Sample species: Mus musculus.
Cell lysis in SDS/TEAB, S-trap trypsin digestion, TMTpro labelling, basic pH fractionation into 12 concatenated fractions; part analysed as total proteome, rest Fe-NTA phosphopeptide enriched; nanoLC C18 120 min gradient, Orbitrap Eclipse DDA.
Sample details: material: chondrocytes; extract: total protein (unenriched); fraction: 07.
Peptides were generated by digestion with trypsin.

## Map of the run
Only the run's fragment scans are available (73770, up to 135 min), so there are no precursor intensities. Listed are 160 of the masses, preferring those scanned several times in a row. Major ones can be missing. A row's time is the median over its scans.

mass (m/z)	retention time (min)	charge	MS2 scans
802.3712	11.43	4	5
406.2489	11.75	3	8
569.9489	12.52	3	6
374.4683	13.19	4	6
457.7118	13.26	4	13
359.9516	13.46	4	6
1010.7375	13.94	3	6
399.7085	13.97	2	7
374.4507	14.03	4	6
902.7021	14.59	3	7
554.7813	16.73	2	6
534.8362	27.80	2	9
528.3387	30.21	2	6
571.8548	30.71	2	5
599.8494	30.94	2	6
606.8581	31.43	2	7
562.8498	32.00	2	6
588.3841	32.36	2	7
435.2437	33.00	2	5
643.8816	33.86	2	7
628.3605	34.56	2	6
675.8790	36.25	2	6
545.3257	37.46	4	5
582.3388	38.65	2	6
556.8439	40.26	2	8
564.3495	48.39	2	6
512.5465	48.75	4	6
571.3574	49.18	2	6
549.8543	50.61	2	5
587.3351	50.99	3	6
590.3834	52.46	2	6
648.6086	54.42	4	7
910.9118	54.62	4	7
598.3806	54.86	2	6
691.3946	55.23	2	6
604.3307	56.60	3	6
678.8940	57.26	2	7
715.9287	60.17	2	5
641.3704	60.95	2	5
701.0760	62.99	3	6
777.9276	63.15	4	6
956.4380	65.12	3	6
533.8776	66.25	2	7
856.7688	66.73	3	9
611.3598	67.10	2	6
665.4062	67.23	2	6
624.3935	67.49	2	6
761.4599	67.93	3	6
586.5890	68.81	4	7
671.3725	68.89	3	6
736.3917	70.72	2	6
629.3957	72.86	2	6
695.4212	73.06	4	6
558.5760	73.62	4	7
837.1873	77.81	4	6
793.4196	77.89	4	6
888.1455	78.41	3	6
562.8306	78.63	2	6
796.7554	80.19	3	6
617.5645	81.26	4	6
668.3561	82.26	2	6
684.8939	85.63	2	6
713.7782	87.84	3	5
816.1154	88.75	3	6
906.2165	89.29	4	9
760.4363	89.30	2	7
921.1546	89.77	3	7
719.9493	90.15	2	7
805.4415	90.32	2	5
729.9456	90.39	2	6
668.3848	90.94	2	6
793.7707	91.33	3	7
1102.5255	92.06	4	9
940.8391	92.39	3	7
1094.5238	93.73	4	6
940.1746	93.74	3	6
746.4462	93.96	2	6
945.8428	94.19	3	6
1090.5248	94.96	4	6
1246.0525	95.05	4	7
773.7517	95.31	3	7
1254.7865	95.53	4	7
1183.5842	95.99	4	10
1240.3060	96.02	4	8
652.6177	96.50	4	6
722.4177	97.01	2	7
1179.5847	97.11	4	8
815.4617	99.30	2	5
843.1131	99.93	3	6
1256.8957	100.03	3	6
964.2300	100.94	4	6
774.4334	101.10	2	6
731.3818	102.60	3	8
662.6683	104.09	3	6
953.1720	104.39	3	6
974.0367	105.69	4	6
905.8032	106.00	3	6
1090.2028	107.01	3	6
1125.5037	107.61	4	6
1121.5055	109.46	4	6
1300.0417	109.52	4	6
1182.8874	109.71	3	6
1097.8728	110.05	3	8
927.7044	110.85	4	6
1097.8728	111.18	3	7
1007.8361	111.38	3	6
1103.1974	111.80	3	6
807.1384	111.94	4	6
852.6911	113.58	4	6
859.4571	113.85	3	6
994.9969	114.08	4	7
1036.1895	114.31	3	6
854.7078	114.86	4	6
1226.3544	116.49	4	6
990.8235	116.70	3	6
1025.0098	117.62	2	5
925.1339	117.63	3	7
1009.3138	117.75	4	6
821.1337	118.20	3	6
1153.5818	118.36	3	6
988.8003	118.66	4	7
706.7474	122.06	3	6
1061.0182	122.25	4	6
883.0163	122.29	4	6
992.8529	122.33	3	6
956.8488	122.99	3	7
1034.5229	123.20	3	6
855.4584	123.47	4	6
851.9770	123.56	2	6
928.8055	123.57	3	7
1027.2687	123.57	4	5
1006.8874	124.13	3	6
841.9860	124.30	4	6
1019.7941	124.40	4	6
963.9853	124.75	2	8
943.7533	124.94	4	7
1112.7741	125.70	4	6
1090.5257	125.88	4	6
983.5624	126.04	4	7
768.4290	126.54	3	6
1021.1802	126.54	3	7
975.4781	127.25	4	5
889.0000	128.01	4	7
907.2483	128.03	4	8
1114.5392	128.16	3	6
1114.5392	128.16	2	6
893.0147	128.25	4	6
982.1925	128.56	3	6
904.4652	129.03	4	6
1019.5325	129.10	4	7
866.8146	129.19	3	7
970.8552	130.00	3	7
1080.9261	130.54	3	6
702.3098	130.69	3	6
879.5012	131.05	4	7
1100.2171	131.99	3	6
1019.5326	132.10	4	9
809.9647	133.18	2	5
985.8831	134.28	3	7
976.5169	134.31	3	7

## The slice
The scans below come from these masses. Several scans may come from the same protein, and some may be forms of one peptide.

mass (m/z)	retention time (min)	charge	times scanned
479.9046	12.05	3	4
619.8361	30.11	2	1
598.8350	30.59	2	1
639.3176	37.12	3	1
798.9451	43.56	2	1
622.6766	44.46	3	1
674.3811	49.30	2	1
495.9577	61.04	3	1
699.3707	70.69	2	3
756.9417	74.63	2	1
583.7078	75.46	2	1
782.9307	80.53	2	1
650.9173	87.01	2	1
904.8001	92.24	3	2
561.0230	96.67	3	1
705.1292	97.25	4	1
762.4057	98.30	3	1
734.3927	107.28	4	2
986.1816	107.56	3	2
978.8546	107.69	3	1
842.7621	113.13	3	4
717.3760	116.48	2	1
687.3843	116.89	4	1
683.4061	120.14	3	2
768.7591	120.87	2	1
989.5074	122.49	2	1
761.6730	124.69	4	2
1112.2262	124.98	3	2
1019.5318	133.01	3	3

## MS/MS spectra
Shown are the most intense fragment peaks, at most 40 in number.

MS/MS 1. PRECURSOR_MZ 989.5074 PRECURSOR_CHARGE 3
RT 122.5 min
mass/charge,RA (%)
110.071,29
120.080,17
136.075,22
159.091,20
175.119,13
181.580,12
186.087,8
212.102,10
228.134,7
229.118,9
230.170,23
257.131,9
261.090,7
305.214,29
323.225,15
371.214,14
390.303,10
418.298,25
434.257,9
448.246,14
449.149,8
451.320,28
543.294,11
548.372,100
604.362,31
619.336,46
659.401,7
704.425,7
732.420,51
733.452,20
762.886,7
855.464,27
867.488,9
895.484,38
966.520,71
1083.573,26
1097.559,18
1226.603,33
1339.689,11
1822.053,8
Suggested sequence: [+304.2071]-EGQLYAMELQGFWM[+15.9949]DIGQPK[+304.2071] at M+1
Certainty: 95%
Lower-ranked matches: none in contention
Ions assigned:
- imm(F), 120.080
- imm(Y), 136.075
- imm(W), 159.091
- GQ internal, 186.087
- DI internal, 229.118
- ME internal, 261.090
- tag ion, 305.214
- b1, 434.257
- WM[+15.9949]D internal, 449.149
- y1, 451.320
- y2, 548.372
- b3, 619.336
- y3-NH3, 659.401
- a4, 704.425
- b4, 732.420
- y4, 733.452
- a5, 867.488
- b5, 895.484
- b6, 966.520
- b7, 1097.559
- b8, 1226.603
- b9, 1339.689

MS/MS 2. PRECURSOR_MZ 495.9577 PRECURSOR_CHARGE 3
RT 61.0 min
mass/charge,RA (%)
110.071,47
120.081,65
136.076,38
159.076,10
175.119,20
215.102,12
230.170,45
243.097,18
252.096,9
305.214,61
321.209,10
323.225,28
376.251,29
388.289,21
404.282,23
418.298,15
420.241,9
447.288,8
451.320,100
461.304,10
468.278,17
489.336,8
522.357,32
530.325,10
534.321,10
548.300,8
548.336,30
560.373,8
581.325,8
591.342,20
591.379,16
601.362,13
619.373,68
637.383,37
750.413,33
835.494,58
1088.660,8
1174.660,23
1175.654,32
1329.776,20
Suggested sequence: [+304.2071]-VGSAMVN[+0.9840]AK[+304.2071]
Certainty: 99%
Lower-ranked matches: none in contention
Ions assigned:
- tag ion, 305.214
- b1, 404.282
- y1, 451.320
- b2, 461.304
- y2, 522.357
- b3-H2O, 530.325
- b3, 548.336
- a4, 591.379
- b4-H2O, 601.362
- b4, 619.373
- y3, 637.383
- b5, 750.413

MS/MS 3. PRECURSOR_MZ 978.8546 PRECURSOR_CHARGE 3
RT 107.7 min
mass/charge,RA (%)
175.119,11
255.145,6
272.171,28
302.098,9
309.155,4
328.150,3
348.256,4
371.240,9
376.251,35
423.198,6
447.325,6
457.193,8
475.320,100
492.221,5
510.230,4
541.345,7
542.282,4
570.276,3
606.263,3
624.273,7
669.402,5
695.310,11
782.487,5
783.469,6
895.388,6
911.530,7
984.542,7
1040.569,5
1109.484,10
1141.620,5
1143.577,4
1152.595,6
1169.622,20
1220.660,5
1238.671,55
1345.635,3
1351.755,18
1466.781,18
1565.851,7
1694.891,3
Suggested sequence: [+304.2071]-AVPPNNSNAAEVDLPTEELQGLVPR
Certainty: 99%
Lower-ranked matches: none in contention
Ions assigned:
- y1, 175.119
- y2-NH3, 255.145
- y2, 272.171
- PPN internal, 309.155
- PTE internal, 328.150
- a1, 348.256
- y3, 371.240
- b1, 376.251
- PPNN internal, 423.198
- a2, 447.325
- PTEE internal, 457.193
- b2, 475.320
- PPNNS internal, 510.230
- y5, 541.345
- PTEEL internal, 570.276
- PPNNSN internal, 624.273
- y6, 669.402
- y7, 782.487
- b5, 783.469
- y8, 911.530
- b7, 984.542
- y9, 1040.569
- y10, 1141.620
- b9-NH3, 1152.595
- b9, 1169.622
- y11-H2O, 1220.660
- y11, 1238.671
- y12, 1351.755
- y13, 1466.781
- y14, 1565.851
- y15, 1694.891

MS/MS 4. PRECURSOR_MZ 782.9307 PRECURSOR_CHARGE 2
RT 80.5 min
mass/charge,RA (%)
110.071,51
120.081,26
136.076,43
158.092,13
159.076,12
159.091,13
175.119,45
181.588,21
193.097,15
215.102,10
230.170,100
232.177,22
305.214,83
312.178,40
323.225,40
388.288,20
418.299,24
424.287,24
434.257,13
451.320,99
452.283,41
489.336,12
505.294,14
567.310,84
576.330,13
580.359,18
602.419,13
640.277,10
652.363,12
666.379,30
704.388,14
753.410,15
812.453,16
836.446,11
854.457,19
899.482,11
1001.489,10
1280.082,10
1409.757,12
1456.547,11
Suggested sequence: [+304.2071]-FDVSTMEK[+304.2071]
Certainty: 99%
Lower-ranked matches: none in contention
Ions assigned:
- imm(F), 120.081
- tag ion, 305.214
- a1, 424.287
- y1, 451.320
- b1, 452.283
- b2, 567.310
- y2, 580.359
- b3, 666.379
- b4, 753.410
- y4, 812.453
- b5-H2O, 836.446
- b5, 854.457
- y5, 899.482

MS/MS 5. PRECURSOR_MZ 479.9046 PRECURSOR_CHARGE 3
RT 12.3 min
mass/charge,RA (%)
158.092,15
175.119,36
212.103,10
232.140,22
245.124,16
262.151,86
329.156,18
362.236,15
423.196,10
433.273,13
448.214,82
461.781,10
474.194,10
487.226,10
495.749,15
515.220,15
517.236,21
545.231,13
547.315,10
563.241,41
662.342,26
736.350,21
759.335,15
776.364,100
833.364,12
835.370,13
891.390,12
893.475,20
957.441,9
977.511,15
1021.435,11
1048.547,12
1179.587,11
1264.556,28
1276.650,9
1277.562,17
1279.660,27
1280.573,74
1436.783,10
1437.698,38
Suggested sequence: [+304.2071]-GANDGRN[+0.9840]GESR
Certainty: 99%
Lower-ranked matches: none in contention
Ions assigned:
- y1-NH3, 158.092
- y1, 175.119
- y2-NH3, 245.124
- y2, 262.151
- DGR internal, 329.156
- b1, 362.236
- b2, 433.273
- y4, 448.214
- b7^2, 495.749
- y5-H2O, 545.231
- b3, 547.315
- y5, 563.241
- b4, 662.342
- y7-NH3, 759.335
- y7, 776.364
- y8, 891.390
- precursor, 1437.698

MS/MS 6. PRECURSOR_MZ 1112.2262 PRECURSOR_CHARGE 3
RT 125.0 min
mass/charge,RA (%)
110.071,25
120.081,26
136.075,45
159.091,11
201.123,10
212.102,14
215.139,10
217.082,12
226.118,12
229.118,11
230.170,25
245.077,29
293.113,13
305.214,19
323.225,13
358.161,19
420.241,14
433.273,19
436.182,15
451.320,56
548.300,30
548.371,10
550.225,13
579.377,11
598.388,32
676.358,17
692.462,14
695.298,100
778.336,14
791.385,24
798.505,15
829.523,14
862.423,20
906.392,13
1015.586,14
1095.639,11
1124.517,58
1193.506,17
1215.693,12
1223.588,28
Suggested sequence: [+304.2071]-QN[+0.9840]QDAFDVIITDSSDPMGPAESLFK[+304.2071]
Certainty: 90%
Lower-ranked matches: none in contention
Ions assigned:
- imm(F), 120.081
- GPA internal, 226.118
- tag ion, 305.214
- b1, 433.273
- y1, 451.320
- b2, 548.300
- y2, 598.388
- b3, 676.358
- b4, 791.385
- y4, 798.505
- b5, 862.423
- y7, 1095.639
- b7, 1124.517
- b8, 1223.588

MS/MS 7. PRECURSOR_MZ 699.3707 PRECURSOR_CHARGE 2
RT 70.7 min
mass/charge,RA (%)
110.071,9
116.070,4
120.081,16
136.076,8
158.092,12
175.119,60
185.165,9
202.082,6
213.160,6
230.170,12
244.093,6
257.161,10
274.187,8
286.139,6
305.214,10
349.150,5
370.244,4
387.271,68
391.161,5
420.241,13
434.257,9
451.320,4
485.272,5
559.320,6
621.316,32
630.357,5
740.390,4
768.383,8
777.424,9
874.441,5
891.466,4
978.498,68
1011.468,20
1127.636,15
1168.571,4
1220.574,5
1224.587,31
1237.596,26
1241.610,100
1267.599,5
Suggested sequence: [+304.2071]-DSNFAGDLVR
Certainty: 99%
Lower-ranked matches: none in contention
Ions assigned:
- imm(F), 120.081
- y1-NH3, 158.092
- y1, 175.119
- LV-CO internal, 185.165
- SN internal, 202.082
- LV internal, 213.160
- AGD internal, 244.093
- y2-NH3, 257.161
- y2, 274.187
- GDL internal, 286.139
- tag ion, 305.214
- SNF internal, 349.150
- y3-NH3, 370.244
- y3, 387.271
- FAGD internal, 391.161
- b1, 420.241
- y4-NH3, 485.272
- y5, 559.320
- b3, 621.316
- y6, 630.357
- a4, 740.390
- b4, 768.383
- y7, 777.424
- y8-NH3, 874.441
- y8, 891.466
- y9, 978.498
- b7, 1011.468

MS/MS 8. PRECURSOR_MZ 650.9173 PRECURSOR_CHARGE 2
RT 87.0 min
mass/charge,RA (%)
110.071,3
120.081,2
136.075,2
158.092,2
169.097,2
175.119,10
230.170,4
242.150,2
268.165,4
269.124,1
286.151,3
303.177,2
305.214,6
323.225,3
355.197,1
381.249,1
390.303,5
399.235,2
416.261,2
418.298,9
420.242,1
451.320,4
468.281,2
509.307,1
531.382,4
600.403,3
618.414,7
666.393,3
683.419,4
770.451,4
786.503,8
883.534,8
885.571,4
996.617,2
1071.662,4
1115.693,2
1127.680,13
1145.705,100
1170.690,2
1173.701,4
Suggested sequence: [+304.2071]-ILSPAVLQR
Certainty: 99%
Lower-ranked matches: none in contention
Ions assigned:
- y1-NH3, 158.092
- y1, 175.119
- PAV internal, 268.165
- y2-NH3, 286.151
- y2, 303.177
- tag ion, 305.214
- SPAV internal, 355.197
- PAVL internal, 381.249
- a1, 390.303
- y3-NH3, 399.235
- y3, 416.261
- b1, 418.298
- PAVLQ internal, 509.307
- b2, 531.382
- b3-H2O, 600.403
- b3, 618.414
- y6-NH3, 666.393
- y6, 683.419
- y7, 770.451
- b5, 786.503
- y8, 883.534
- b6, 885.571

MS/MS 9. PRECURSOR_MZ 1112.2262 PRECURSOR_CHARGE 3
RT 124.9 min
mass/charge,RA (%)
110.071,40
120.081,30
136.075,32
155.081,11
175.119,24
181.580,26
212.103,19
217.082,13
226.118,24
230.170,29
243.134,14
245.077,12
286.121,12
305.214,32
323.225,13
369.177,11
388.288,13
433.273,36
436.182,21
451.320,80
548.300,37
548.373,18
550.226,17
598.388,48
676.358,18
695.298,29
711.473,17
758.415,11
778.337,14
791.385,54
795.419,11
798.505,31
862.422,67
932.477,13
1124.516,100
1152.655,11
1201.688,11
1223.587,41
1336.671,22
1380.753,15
Same precursor as scan 6 and at about the same time. Recurring here: scan 6's b3, b4, b5, b7, b8, y1, y2 and y4.
Suggested sequence: [+304.2071]-QN[+0.9840]QDAFDVIITDSSDPMGPAESLFK[+304.2071]
Certainty: 99%
Lower-ranked matches: none in contention
Ions assigned:
- imm(F), 120.081
- GP internal, 155.081
- TD internal, 217.082
- GPA internal, 226.118
- PMG internal, 286.121
- tag ion, 305.214
- b1, 433.273
- y1, 451.320
- b2, 548.300
- y2, 598.388
- b3, 676.358
- y3, 711.473
- b4, 791.385
- y4, 798.505
- b5, 862.422
- b7, 1124.516
- y8, 1152.655
- b8, 1223.587
- b9, 1336.671
- y10, 1380.753

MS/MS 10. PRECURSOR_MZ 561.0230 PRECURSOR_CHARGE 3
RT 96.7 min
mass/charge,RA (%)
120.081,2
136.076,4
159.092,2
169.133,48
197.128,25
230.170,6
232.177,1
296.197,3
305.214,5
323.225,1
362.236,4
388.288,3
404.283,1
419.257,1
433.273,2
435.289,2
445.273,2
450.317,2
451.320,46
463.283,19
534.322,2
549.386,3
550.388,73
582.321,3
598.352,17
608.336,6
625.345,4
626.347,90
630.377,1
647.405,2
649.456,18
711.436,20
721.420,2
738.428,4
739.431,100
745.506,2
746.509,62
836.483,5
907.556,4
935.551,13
Suggested sequence: [+304.2071]-GTYIPVPVVK[+304.2071]
Certainty: 99%
Lower-ranked matches: none in contention
Ions assigned:
- imm(Y), 136.076
- PV-CO internal, 169.133
- PV internal, 197.128
- VPV internal, 296.197
- tag ion, 305.214
- b1, 362.236
- a2, 435.289
- b2-H2O, 445.273
- y1, 451.320
- b2, 463.283
- y2, 550.388
- a3, 598.352
- b3-H2O, 608.336
- b3, 626.347
- y3, 649.456
- a4, 711.436
- b4-H2O, 721.420
- b4, 739.431
- y4, 746.509
- b5, 836.483
- a6, 907.556
- b6, 935.551

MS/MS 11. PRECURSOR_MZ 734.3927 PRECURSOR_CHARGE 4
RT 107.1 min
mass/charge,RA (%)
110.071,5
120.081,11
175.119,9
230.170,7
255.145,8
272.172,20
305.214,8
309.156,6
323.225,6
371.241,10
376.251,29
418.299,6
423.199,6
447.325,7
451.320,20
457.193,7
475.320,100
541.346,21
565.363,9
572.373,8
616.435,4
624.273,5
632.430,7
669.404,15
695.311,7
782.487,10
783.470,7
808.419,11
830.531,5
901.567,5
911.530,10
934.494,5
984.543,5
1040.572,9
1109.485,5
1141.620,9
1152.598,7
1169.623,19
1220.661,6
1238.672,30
The same neutral mass as scan 3, in a different charge state. Shared peaks include scan 3's y3, y5, y6, y7, y8, y9, y10 and y11.
Suggested sequence: [+304.2071]-AVPPNNSNAAEVDLPTEELQGLVPR
Certainty: 99%
Lower-ranked matches: none in contention
Ions assigned:
- y1, 175.119
- y2-NH3, 255.145
- y2, 272.172
- tag ion, 305.214
- PPN internal, 309.156
- y3, 371.241
- b1, 376.251
- PPNN internal, 423.199
- a2, 447.325
- PTEE internal, 457.193
- b2, 475.320
- y5, 541.346
- b3, 572.373
- PPNNSN internal, 624.273
- y6, 669.404
- y7, 782.487
- b5, 783.470
- y8, 911.530
- b7, 984.543
- y9, 1040.572
- y10, 1141.620
- b9-NH3, 1152.598
- b9, 1169.623
- y11-H2O, 1220.661
- y11, 1238.672

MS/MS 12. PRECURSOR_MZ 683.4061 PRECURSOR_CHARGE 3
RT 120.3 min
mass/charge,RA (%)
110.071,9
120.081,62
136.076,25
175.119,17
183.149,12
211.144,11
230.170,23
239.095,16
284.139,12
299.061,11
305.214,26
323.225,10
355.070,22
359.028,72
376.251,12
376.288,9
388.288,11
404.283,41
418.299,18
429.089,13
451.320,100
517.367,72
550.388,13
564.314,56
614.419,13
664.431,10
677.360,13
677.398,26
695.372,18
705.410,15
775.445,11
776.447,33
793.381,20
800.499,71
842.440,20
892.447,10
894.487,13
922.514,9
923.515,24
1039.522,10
Suggested sequence: [+304.2071]-VLPWLGAIDDNVK[+304.2071]
Certainty: 99%
Lower-ranked matches: none in contention
Ions assigned:
- tag ion, 305.214
- a1, 376.288
- b1, 404.283
- y1, 451.320
- b2, 517.367
- y2, 550.388
- b3, 614.419
- y3, 664.431
- precursor-H2O^3, 677.398
- b4, 800.499
- y5, 894.487

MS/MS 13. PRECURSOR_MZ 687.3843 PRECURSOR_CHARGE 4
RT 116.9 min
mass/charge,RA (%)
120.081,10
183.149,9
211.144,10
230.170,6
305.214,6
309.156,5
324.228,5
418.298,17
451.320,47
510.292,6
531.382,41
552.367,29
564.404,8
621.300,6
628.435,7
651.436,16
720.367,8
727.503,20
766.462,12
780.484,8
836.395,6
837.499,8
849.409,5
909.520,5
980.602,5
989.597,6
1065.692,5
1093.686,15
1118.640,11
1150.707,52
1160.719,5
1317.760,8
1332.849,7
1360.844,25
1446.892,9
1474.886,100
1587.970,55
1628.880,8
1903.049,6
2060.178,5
Suggested sequence: [+304.2071]-ILPVFDEPPNPTNVEESLK[+304.2071]
Certainty: 99%
Lower-ranked matches: none in contention
Ions assigned:
- imm(F), 120.081
- tag ion, 305.214
- PPN internal, 309.156
- b1, 418.298
- y1, 451.320
- b2, 531.382
- y2, 564.404
- PPNPTN internal, 621.300
- b3, 628.435
- y3, 651.436
- b4, 727.503
- y4, 780.484
- y5, 909.520
- b6, 989.597
- b7, 1118.640
- y12, 1628.880
Likely also present: [+304.2071]-K[+304.2071]EGGLGPLNIPLLADVTK[+304.2071]/4 at m/z 687.68, with y2 552.367, y4 766.462, y5 837.499, b4 980.602, b5 1093.686, b6 1150.707, y8 1160.719, b8 1360.844, b9 1474.886, b10 1587.970

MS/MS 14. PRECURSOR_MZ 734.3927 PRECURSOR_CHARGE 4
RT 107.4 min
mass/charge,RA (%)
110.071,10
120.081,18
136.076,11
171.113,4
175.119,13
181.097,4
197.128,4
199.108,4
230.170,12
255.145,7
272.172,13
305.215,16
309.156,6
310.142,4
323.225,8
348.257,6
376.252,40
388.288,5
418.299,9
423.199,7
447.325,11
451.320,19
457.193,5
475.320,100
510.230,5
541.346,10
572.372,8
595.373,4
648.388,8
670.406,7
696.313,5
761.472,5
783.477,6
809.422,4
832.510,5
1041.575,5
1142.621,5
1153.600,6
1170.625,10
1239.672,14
The same precursor as scan 11 and at about the same time. Recurring here: that scan's b1, b2, b3, y1, y2 and y5.
Suggested sequence: [+304.2071]-AVPPNNSNAAEVDLPTEELQGLVPR
Certainty: 90%
Lower-ranked matches: none in contention
Ions assigned:
- GL internal, 171.113
- y1, 175.119
- PT-H2O internal, 181.097
- VP internal, 197.128
- PT internal, 199.108
- y2-NH3, 255.145
- y2, 272.172
- tag ion, 305.215
- PPN internal, 309.156
- a1, 348.257
- b1, 376.252
- PPNN internal, 423.199
- a2, 447.325
- PTEE internal, 457.193
- b2, 475.320
- PPNNS internal, 510.230
- y5, 541.346
- b3, 572.372

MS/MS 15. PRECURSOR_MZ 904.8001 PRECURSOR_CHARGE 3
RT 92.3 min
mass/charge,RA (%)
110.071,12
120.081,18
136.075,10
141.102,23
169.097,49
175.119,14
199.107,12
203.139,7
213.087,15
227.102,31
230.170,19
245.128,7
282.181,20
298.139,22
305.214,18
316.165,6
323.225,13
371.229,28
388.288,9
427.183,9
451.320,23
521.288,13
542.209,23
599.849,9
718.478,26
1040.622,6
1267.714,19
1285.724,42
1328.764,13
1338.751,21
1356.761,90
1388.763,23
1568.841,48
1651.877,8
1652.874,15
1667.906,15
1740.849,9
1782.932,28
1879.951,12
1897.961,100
Suggested sequence: [+304.2071]-TDK[+304.2071]SSASAPDVDDPEAFPALA
Certainty: 99%
Lower-ranked matches: none in contention
Ions assigned:
- imm(F), 120.081
- AP-CO internal, 141.102
- AP internal, 169.097
- PE-CO internal, 199.107
- y2, 203.139
- PD internal, 213.087
- PE internal, 227.102
- FP internal, 245.128
- PAL internal, 282.181
- PEA internal, 298.139
- tag ion, 305.214
- AFP internal, 316.165
- y4, 371.229
- PDVD internal, 427.183
- b2, 521.288
- PDVDD internal, 542.209
- b6^2, 599.849
- b4, 1040.622
- b7-H2O, 1267.714
- b7, 1285.724
- a8, 1328.764
- b8-H2O, 1338.751
- b8, 1356.761
- b10, 1568.841
- b11, 1667.906
- b12, 1782.932
- b13-H2O, 1879.951
- b13, 1897.961

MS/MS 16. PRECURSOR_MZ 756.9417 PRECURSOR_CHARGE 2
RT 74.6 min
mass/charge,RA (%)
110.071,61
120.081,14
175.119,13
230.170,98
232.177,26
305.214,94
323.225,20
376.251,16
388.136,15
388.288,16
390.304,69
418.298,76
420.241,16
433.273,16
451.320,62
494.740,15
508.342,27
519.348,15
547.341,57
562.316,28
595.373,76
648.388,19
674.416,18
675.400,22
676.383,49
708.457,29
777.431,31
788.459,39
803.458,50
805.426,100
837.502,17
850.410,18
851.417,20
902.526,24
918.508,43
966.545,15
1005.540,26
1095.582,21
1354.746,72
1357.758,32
Suggested sequence: [+304.2071]-IEEELSGK[+304.2071]
Certainty: 98%
Lower-ranked matches: none in contention
Ions assigned:
- tag ion, 305.214
- EEE internal, 388.136
- a1, 390.304
- b1, 418.298
- y1, 451.320
- y2, 508.342
- a2, 519.348
- b2, 547.341
- y3, 595.373
- a3, 648.388
- b3, 676.383
- y4, 708.457
- a4, 777.431
- b4, 805.426
- y5, 837.502
- b5, 918.508
- y6, 966.545
- b6, 1005.540
- y7, 1095.582

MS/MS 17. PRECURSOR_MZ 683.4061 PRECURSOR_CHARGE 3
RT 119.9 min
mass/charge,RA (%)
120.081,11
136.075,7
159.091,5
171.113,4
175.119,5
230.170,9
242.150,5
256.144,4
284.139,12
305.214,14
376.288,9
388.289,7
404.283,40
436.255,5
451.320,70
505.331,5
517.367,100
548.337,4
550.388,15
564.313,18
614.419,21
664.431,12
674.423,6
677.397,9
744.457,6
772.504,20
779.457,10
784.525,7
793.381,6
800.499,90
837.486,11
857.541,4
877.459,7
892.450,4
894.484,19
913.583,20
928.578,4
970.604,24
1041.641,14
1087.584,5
Same precursor as scan 12 and at about the same time. The peaks in common include scan 12's b1, b2, b3, b4, y1, y2, y3 and y5.
Suggested sequence: [+304.2071]-VLPWLGAIDDNVK[+304.2071]
Certainty: 99%
Lower-ranked matches: none in contention
Ions assigned:
- imm(W), 159.091
- LG internal, 171.113
- LGA internal, 242.150
- PW-CO internal, 256.144
- PW internal, 284.139
- tag ion, 305.214
- a1, 376.288
- b1, 404.283
- y1, 451.320
- b2, 517.367
- y2, 550.388
- b3, 614.419
- y3, 664.431
- precursor-H2O^3, 677.397
- a4, 772.504
- y4, 779.457
- b4, 800.499
- y5-NH3, 877.459
- y5, 894.484
- b5, 913.583
- b6, 970.604
- b7, 1041.641

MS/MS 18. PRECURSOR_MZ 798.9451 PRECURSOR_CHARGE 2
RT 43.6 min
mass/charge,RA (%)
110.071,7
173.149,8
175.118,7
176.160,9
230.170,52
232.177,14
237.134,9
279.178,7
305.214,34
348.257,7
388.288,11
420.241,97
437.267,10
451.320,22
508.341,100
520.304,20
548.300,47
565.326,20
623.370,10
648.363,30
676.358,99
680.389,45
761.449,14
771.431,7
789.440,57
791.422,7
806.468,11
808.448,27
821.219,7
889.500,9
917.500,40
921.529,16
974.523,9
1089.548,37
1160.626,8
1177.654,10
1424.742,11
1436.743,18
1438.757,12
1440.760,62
Suggested sequence: [+304.2071]-DQQLQGDGK[+304.2071]
Certainty: 99%
Lower-ranked matches: none in contention
Ions assigned:
- tag ion, 305.214
- b1, 420.241
- y1, 451.320
- y2, 508.341
- a2, 520.304
- b2, 548.300
- y3, 623.370
- a3, 648.363
- b3, 676.358
- y4, 680.389
- a4, 761.449
- b4-H2O, 771.431
- b4, 789.440
- y5-NH3, 791.422
- y5, 808.448
- a5, 889.500
- b5, 917.500
- y6, 921.529
- b6, 974.523
- b7, 1089.548
- y8-NH3, 1160.626
- y8, 1177.654

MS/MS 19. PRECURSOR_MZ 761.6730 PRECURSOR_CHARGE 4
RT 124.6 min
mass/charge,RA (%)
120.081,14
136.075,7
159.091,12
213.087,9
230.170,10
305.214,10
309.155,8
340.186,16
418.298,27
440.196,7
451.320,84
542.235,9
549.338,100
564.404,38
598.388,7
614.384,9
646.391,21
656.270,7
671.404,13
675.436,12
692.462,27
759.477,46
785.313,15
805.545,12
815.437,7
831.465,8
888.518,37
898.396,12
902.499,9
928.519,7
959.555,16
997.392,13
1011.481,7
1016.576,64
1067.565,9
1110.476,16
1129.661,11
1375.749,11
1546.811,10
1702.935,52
Suggested sequence: [+304.2071]-LMPLEAGIPDPPNMSEELIQLK[+304.2071]
Certainty: 99%
Lower-ranked matches: none in contention
Ions assigned:
- PD internal, 213.087
- tag ion, 305.214
- PPN internal, 309.155
- PLE internal, 340.186
- b1, 418.298
- PPNM internal, 440.196
- y1, 451.320
- b2, 549.338
- y2, 564.404
- b3, 646.391
- PPNMSE internal, 656.270
- y3-NH3, 675.436
- y3, 692.462
- b4, 759.477
- y4, 805.545
- b5, 888.518
- b6, 959.555
- b7, 1016.576
- b8, 1129.661
- y12, 1702.935

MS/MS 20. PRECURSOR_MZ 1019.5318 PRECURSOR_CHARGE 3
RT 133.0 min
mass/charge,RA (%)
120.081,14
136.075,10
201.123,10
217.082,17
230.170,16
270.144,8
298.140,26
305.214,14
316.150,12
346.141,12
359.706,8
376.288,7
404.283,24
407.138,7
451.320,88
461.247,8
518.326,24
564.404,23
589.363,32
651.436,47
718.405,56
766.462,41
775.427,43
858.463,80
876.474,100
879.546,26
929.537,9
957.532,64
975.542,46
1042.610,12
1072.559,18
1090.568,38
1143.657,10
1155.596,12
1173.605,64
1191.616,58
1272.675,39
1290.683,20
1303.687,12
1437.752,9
Suggested sequence: [+304.2071]-VNAEGTVDTVFSEVC[+57.0215]TYLDSLK[+304.2071] at M+1
Certainty: 99%
Lower-ranked matches: none in contention
Ions assigned:
- imm(F), 120.081
- imm(Y), 136.075
- TV internal, 201.123
- DT internal, 217.082
- TVD-H2O internal, 298.140
- tag ion, 305.214
- TVD internal, 316.150
- a1, 376.288
- b1, 404.283
- y1, 451.320
- b2, 518.326
- y2, 564.404
- b3, 589.363
- y3, 651.436
- b4, 718.405
- y4, 766.462
- b5, 775.427
- b6-H2O, 858.463
- b6, 876.474
- y5, 879.546
- b7-H2O, 957.532
- b7, 975.542
- y6, 1042.610
- b8-H2O, 1072.559
- b8, 1090.568
- y7, 1143.657
- b9-H2O, 1173.605
- b9, 1191.616
- b10-H2O, 1272.675
- b10, 1290.683
- y8, 1303.687
- b11, 1437.752

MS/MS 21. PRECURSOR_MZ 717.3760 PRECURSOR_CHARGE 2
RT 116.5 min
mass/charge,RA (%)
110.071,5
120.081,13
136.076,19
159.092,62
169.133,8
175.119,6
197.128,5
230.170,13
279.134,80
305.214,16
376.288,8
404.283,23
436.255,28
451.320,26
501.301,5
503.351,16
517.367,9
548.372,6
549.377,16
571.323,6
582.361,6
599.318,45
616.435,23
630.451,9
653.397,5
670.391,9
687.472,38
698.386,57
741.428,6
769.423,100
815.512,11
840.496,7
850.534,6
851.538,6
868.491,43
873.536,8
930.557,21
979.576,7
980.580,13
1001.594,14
Suggested sequence: [+304.2071]-MYVAVWTPY
Certainty: 98%
Lower-ranked matches: none in contention
Ions assigned:
- imm(Y), 136.076
- imm(W), 159.092
- y2, 279.134
- tag ion, 305.214
- b1, 436.255
- a2, 571.323
- b2, 599.318
- a3, 670.391
- b3, 698.386
- a4, 741.428
- b4, 769.423
- a5, 840.496
- b5, 868.491

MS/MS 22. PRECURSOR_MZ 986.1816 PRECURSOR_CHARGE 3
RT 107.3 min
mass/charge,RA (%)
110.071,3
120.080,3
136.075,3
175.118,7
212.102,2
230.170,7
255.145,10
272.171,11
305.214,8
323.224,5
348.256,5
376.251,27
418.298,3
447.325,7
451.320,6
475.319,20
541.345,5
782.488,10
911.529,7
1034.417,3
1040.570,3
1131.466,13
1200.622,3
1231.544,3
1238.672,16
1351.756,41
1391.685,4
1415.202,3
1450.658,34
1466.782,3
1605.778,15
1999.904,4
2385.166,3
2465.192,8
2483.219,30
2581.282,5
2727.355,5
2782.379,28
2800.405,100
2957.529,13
Relative to scan 3, the neutral mass is about 21.98 Da heavier. The peaks in common include scan 3's y2, y5, y7, y8, y9, y11, y12 and y13.
Suggested sequence: [+304.2071]-AVPPNNSNAAEVDLPTEELQGLVPR with a sodium ion in place of a proton (+21.982 Da); the site is not settled
Certainty: 90%
Lower-ranked matches: none in contention
Ions assigned:
- y1, 175.118
- PN internal, 212.102
- y2-NH3, 255.145
- y2, 272.171
- tag ion, 305.214
- a1, 348.256
- b1, 376.251
- a2, 447.325
- b2, 475.319
- y5, 541.345
- y7, 782.488
- y8, 911.529
- y9, 1040.570
- y11, 1238.672
- y12, 1351.756
- b11, 1391.685
- y13, 1466.782
- b13, 1605.778
- y22, 2385.166
- y23-NH3, 2465.192
- y24, 2581.282

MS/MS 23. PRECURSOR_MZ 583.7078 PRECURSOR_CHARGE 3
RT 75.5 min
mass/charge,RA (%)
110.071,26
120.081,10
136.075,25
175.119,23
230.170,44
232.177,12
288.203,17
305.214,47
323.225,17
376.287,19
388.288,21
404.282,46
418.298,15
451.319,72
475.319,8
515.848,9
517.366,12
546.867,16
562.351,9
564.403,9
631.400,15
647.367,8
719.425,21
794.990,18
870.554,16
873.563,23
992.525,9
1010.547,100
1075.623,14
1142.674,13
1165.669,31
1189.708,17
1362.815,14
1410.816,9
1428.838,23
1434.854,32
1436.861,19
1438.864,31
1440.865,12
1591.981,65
Suggested sequence: [+304.2071]-VISDFK[+304.2071]K[+304.2071]
Certainty: 98%
Lower-ranked matches: none in contention
Ions assigned:
- imm(F), 120.081
- tag ion, 305.214
- a1, 376.287
- b1, 404.282
- y1, 451.319
- y3^2, 515.848
- b2, 517.366
- b4, 719.425

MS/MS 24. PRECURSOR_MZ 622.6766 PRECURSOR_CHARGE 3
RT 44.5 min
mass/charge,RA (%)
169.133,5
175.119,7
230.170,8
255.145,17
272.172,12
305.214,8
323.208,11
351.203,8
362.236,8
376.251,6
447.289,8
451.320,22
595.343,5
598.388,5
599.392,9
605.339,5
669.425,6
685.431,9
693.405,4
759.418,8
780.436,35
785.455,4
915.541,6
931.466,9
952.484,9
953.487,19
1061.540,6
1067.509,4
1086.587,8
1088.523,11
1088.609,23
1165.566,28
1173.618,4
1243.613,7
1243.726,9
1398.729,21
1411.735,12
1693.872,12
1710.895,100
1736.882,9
Suggested sequence: [+304.2071]-AAVRPDGDSAPGPVPR
Certainty: 99%
Lower-ranked matches: none in contention
Ions assigned:
- y1, 175.119
- y2-NH3, 255.145
- y2, 272.172
- tag ion, 305.214
- PGPV internal, 351.203
- b1, 376.251
- b2, 447.289
- y6-NH3, 605.339
- b4-NH3, 685.431
- y7, 693.405
- y8, 780.436
- y10, 952.484
- y11, 1067.509
- b8, 1086.587
- b9, 1173.618
- b12, 1398.729

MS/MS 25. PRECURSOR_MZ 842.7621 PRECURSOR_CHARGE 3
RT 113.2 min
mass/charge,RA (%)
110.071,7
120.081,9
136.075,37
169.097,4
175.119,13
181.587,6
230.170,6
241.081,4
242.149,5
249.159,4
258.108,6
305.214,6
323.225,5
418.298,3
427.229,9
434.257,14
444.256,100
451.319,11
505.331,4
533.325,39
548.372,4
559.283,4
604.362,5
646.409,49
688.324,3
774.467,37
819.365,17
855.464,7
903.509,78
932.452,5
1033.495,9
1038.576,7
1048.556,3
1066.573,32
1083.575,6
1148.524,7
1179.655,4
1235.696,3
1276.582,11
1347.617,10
Suggested sequence: [+304.2071]-EVLQEYIAGADTIMEDPATR
Certainty: 99%
Lower-ranked matches: none in contention
Ions assigned:
- imm(Y), 136.075
- PA internal, 169.097
- y1, 175.119
- LQ internal, 242.149
- QE internal, 258.108
- tag ion, 305.214
- y4-NH3, 427.229
- b1, 434.257
- y4, 444.256
- a2, 505.331
- b2, 533.325
- y5, 559.283
- b3, 646.409
- y6, 688.324
- b4, 774.467
- y7, 819.365
- b5, 903.509
- y8, 932.452
- y9, 1033.495
- a6, 1038.576
- b6-H2O, 1048.556
- b6, 1066.573
- y10, 1148.524
- b7, 1179.655
- y12, 1276.582
- y13, 1347.617

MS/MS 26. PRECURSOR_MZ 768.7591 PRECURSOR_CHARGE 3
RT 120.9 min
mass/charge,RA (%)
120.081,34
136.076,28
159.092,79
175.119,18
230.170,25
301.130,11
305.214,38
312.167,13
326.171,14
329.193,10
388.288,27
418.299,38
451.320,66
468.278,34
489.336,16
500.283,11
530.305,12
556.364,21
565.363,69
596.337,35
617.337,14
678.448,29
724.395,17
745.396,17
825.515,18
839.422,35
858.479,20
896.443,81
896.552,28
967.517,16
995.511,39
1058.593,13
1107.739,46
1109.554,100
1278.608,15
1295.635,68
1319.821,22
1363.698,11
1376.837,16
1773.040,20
Suggested sequence: [+304.2071]-YQQDGVNWLAFLNK[+304.2071]
Certainty: 99%
Lower-ranked matches: none in contention
Ions assigned:
- imm(F), 120.081
- imm(Y), 136.076
- imm(W), 159.092
- NW internal, 301.130
- tag ion, 305.214
- y1, 451.320
- b1, 468.278
- y2, 565.363
- b2, 596.337
- y3, 678.448
- b3, 724.395
- y4, 825.515
- b4, 839.422
- b5, 896.443
- y5, 896.552
- a6, 967.517
- b6, 995.511
- b7, 1109.554
- b8-NH3, 1278.608
- b8, 1295.635

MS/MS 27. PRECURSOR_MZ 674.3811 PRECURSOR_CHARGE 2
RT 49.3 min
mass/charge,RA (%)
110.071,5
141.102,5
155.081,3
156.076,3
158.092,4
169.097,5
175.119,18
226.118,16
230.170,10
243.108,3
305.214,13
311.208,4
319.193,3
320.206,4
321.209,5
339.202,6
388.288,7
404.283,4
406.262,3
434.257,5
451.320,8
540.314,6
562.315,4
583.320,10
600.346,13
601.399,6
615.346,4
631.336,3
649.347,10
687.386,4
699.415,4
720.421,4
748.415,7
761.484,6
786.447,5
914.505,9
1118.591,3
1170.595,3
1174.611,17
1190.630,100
Suggested sequence: [+304.2071]-EQSVPGALSR
Certainty: 99%
Lower-ranked matches: none in contention
Ions assigned:
- y1-NH3, 158.092
- y1, 175.119
- PGA internal, 226.118
- tag ion, 305.214
- PGAL internal, 339.202
- a1, 406.262
- b1, 434.257
- b2, 562.315
- y6-NH3, 583.320
- y6, 600.346
- b3-H2O, 631.336
- b3, 649.347
- y7, 699.415
- a4, 720.421
- b4, 748.415
- y8, 786.447
- y9, 914.505

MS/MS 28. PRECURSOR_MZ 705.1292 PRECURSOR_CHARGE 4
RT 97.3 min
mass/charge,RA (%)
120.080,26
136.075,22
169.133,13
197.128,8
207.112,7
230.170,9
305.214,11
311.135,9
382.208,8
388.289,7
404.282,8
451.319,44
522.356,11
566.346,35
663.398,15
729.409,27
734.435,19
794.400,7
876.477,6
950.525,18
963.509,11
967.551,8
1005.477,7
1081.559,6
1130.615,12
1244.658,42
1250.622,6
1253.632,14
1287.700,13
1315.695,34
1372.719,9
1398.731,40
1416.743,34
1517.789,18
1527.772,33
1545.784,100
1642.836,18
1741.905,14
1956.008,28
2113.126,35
Suggested sequence: [+304.2071]-RLETYYNATEPVISFYDK[+304.2071]
Certainty: 99%
Lower-ranked matches: none in contention
Ions assigned:
- imm(F), 120.080
- imm(Y), 136.075
- PV-CO internal, 169.133
- PV internal, 197.128
- tag ion, 305.214
- y1, 451.319
- y2, 566.346
- y3, 729.409
- y4, 876.477
- b5-NH3, 950.525
- y5, 963.509
- b5, 967.551
- b6, 1130.615
- b7, 1244.658
- a8, 1287.700
- b8, 1315.695
- b9-H2O, 1398.731
- b9, 1416.743
- a10, 1517.789
- b10-H2O, 1527.772
- b10, 1545.784
- b11, 1642.836
- b12, 1741.905

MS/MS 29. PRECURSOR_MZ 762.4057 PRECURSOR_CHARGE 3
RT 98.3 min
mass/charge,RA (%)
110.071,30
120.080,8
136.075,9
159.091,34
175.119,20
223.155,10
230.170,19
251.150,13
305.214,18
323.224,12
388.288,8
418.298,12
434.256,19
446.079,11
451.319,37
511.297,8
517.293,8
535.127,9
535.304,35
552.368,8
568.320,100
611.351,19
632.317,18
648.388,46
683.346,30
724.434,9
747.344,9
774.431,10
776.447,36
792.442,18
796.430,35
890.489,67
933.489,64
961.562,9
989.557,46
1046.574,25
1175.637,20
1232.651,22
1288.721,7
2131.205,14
Suggested sequence: [+304.2071]-ETLQNVWIHLDGP[+15.9949]GVMR
Certainty: 70%
Lower-ranked matches: [+304.2071]-ETLQNVWIHLDGPGVM[+15.9949]R - 25%
The peaks do not settle the modification site.
Ions assigned (best match):
- imm(H), 110.071
- imm(W), 159.091
- y1, 175.119
- IH-CO internal, 223.155
- IH internal, 251.150
- tag ion, 305.214
- b1, 434.256
- b2-H2O, 517.293
- b2, 535.304
- y6, 632.317
- b3, 648.388
- y7, 747.344
- b4, 776.447
- b5, 890.489
- a6, 961.562
- b6, 989.557
- b7, 1175.637
- b8, 1288.721

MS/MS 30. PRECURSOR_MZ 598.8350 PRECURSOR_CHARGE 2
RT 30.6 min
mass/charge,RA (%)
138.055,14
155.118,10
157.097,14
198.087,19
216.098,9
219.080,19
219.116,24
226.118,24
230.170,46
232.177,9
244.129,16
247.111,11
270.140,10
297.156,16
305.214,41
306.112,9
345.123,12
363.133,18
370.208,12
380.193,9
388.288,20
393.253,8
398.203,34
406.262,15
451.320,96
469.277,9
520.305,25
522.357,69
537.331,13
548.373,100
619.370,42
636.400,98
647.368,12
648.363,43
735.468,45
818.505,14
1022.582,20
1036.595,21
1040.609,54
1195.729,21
Suggested sequence: VGSAM[+15.9949]VNAK[+304.2071]
Certainty: 99%
Lower-ranked matches: none in contention
Ions assigned:
- b2, 157.097
- GSA-H2O internal, 198.087
- GSA internal, 216.098
- b3-H2O, 226.118
- b3, 244.129
- b4-H2O, 297.156
- tag ion, 305.214
- SAM[+15.9949] internal, 306.112
- GSAM[+15.9949] internal, 363.133
- b5-CH4SO, 398.203
- y1, 451.320
- y2, 522.357
- y3-NH3, 619.370
- y3, 636.400
- y4, 735.468
- y5-CH4SO, 818.505

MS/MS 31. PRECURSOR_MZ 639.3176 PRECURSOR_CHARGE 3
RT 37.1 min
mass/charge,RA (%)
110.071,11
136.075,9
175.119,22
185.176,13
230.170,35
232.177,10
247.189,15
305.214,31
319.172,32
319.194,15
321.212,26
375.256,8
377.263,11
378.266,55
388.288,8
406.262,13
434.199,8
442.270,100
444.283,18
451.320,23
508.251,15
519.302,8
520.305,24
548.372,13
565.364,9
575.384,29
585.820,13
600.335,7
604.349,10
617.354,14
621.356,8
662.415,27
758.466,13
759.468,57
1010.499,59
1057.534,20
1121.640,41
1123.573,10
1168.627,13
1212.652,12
Suggested sequence: [+304.2071]-SNDSTDGEPEEK[+304.2071]
Certainty: 60%
Lower-ranked matches: anything else - 40%
Ions assigned:
- tag ion, 305.214
- y1, 451.320
Likely also present: [+304.2071]-TNPPGGK[+304.2071]/2 at m/z 639.89, with b2 520.305, y3 565.364, b3 617.354, y4 662.415, y5 759.468

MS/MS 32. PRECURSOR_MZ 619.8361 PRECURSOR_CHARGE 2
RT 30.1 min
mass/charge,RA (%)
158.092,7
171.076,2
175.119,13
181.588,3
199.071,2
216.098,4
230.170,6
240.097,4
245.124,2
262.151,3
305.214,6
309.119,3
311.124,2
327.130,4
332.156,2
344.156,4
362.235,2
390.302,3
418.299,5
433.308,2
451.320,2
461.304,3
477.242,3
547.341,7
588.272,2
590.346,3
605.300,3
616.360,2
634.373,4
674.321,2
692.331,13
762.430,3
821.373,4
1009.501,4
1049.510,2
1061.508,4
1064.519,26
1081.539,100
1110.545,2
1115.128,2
Suggested sequence: [+304.2071]-LESQQSSR
Certainty: 99%
Lower-ranked matches: none in contention
Ions assigned:
- y1-NH3, 158.092
- y1, 175.119
- y2-NH3, 245.124
- y2, 262.151
- tag ion, 305.214
- y3-NH3, 332.156
- SQQ internal, 344.156
- a1, 390.302
- b1, 418.299
- y4, 477.242
- b2, 547.341
- y5-NH3, 588.272
- y5, 605.300
- b3-H2O, 616.360
- b3, 634.373
- y6-H2O, 674.321
- y6, 692.331
- b4, 762.430
- y7, 821.373

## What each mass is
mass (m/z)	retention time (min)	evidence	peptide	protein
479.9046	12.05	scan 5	[+304.2071]-GANDGRN[+0.9840]GESR	Ddx42
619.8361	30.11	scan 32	[+304.2071]-LESQQSSR	Tgfb2
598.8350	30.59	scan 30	VGSAM[+15.9949]VNAK[+304.2071]	F13a1
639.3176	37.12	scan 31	[+304.2071]-SNDSTDGEPEEK[+304.2071] (uncertain)	Btaf1, if the peptide is right
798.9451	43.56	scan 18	[+304.2071]-DQQLQGDGK[+304.2071]	Serbp1
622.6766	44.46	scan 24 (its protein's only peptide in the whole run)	[+304.2071]-AAVRPDGDSAPGPVPR	Slx9 (rests on one peptide)
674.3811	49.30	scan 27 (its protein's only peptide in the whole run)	[+304.2071]-EQSVPGALSR	Lix1l (rests on one peptide)
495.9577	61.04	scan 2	[+304.2071]-VGSAMVN[+0.9840]AK[+304.2071]	F13a1
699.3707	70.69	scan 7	[+304.2071]-DSNFAGDLVR	Ddx42
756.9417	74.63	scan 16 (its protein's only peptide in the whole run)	[+304.2071]-IEEELSGK[+304.2071]	Nup85 (rests on one peptide)
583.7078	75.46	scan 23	[+304.2071]-VISDFK[+304.2071]K[+304.2071]	Ddx42
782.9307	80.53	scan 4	[+304.2071]-FDVSTMEK[+304.2071]	Tgfb2
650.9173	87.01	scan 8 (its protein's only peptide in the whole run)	[+304.2071]-ILSPAVLQR	Gmppb (rests on one peptide)
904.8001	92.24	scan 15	[+304.2071]-TDK[+304.2071]SSASAPDVDDPEAFPALA	Serbp1
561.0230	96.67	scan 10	[+304.2071]-GTYIPVPVVK[+304.2071]	F13a1
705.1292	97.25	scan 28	[+304.2071]-RLETYYNATEPVISFYDK[+304.2071]	Ak1
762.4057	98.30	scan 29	[+304.2071]-ETLQNVWIHLDGP[+15.9949]GVMR (site uncertain)	F13a1
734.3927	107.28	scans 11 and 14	[+304.2071]-AVPPNNSNAAEVDLPTEELQGLVPR	F13a1
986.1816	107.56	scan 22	[+304.2071]-AVPPNNSNAAEVDLPTEELQGLVPR with a sodium ion in place of a proton (+21.982 Da) (unlocalised)	F13a1
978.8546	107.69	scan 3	[+304.2071]-AVPPNNSNAAEVDLPTEELQGLVPR	F13a1
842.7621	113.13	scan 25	[+304.2071]-EVLQEYIAGADTIMEDPATR	Btaf1
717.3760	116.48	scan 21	[+304.2071]-MYVAVWTPY	F13a1
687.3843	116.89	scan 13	[+304.2071]-ILPVFDEPPNPTNVEESLK[+304.2071]	Tmod3
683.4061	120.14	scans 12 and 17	[+304.2071]-VLPWLGAIDDNVK[+304.2071]	Btaf1
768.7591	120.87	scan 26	[+304.2071]-YQQDGVNWLAFLNK[+304.2071]	Btaf1
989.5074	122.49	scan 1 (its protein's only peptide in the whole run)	[+304.2071]-EGQLYAMELQGFWM[+15.9949]DIGQPK[+304.2071] at M+1	Gmppb (rests on one peptide)
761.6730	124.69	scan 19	[+304.2071]-LMPLEAGIPDPPNMSEELIQLK[+304.2071]	Btaf1
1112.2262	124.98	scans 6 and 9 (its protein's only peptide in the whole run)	[+304.2071]-QN[+0.9840]QDAFDVIITDSSDPMGPAESLFK[+304.2071]	Srm (rests on one peptide)
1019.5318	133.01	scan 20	[+304.2071]-VNAEGTVDTVFSEVC[+57.0215]TYLDSLK[+304.2071] at M+1	Ak1

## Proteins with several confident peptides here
- Scans 1 and 8: 2 peptides of Mannose-1-phosphate guanylyltransferase catalytic subunit beta (Gmppb, Q8BTZ7). These scans cover residues 177-185 and 204-223 of its 360 residues.
- Scans 2, 3, 10, 11, 14, 21, 22, 29 and 30: 5 peptides of Coagulation factor XIII A chain (F13a1, Q8BH61). These scans cover residues 14-38, 115-124, 160-168, 262-270 and 659-675 of its 732 residues.
- Scans 4 and 32: 2 peptides of Transforming growth factor beta-2 proprotein (Tgfb2, P27090). These scans cover residues 132-139 and 291-298 of its 414 residues.
- Scans 5, 7 and 23: 3 peptides of ATP-dependent RNA helicase DDX42 (Ddx42, Q810A7). These scans cover residues 540-546, 606-615 and 871-881 of its 929 residues.
- Scans 12, 17, 19, 25 and 26: 4 peptides of B-TFIID TATA-box binding protein associated factor 1 (Btaf1, E9QAE3). These scans cover residues 650-669, 1148-1160, 1215-1236 and 1268-1281 of its 1848 residues. Scan 31 may belong here too.
- Scans 15 and 18: 2 peptides of SERPINE1 mRNA-binding protein 1 (Serbp1, Q9CY58). These scans cover residues 114-122 and 387-407 of its 407 residues.
- Scans 20 and 28: 2 peptides of Adenylate kinase isoenzyme 1 (Ak1, Q9R0Y5). These scans cover residues 149-166 and 173-194 of its 194 residues.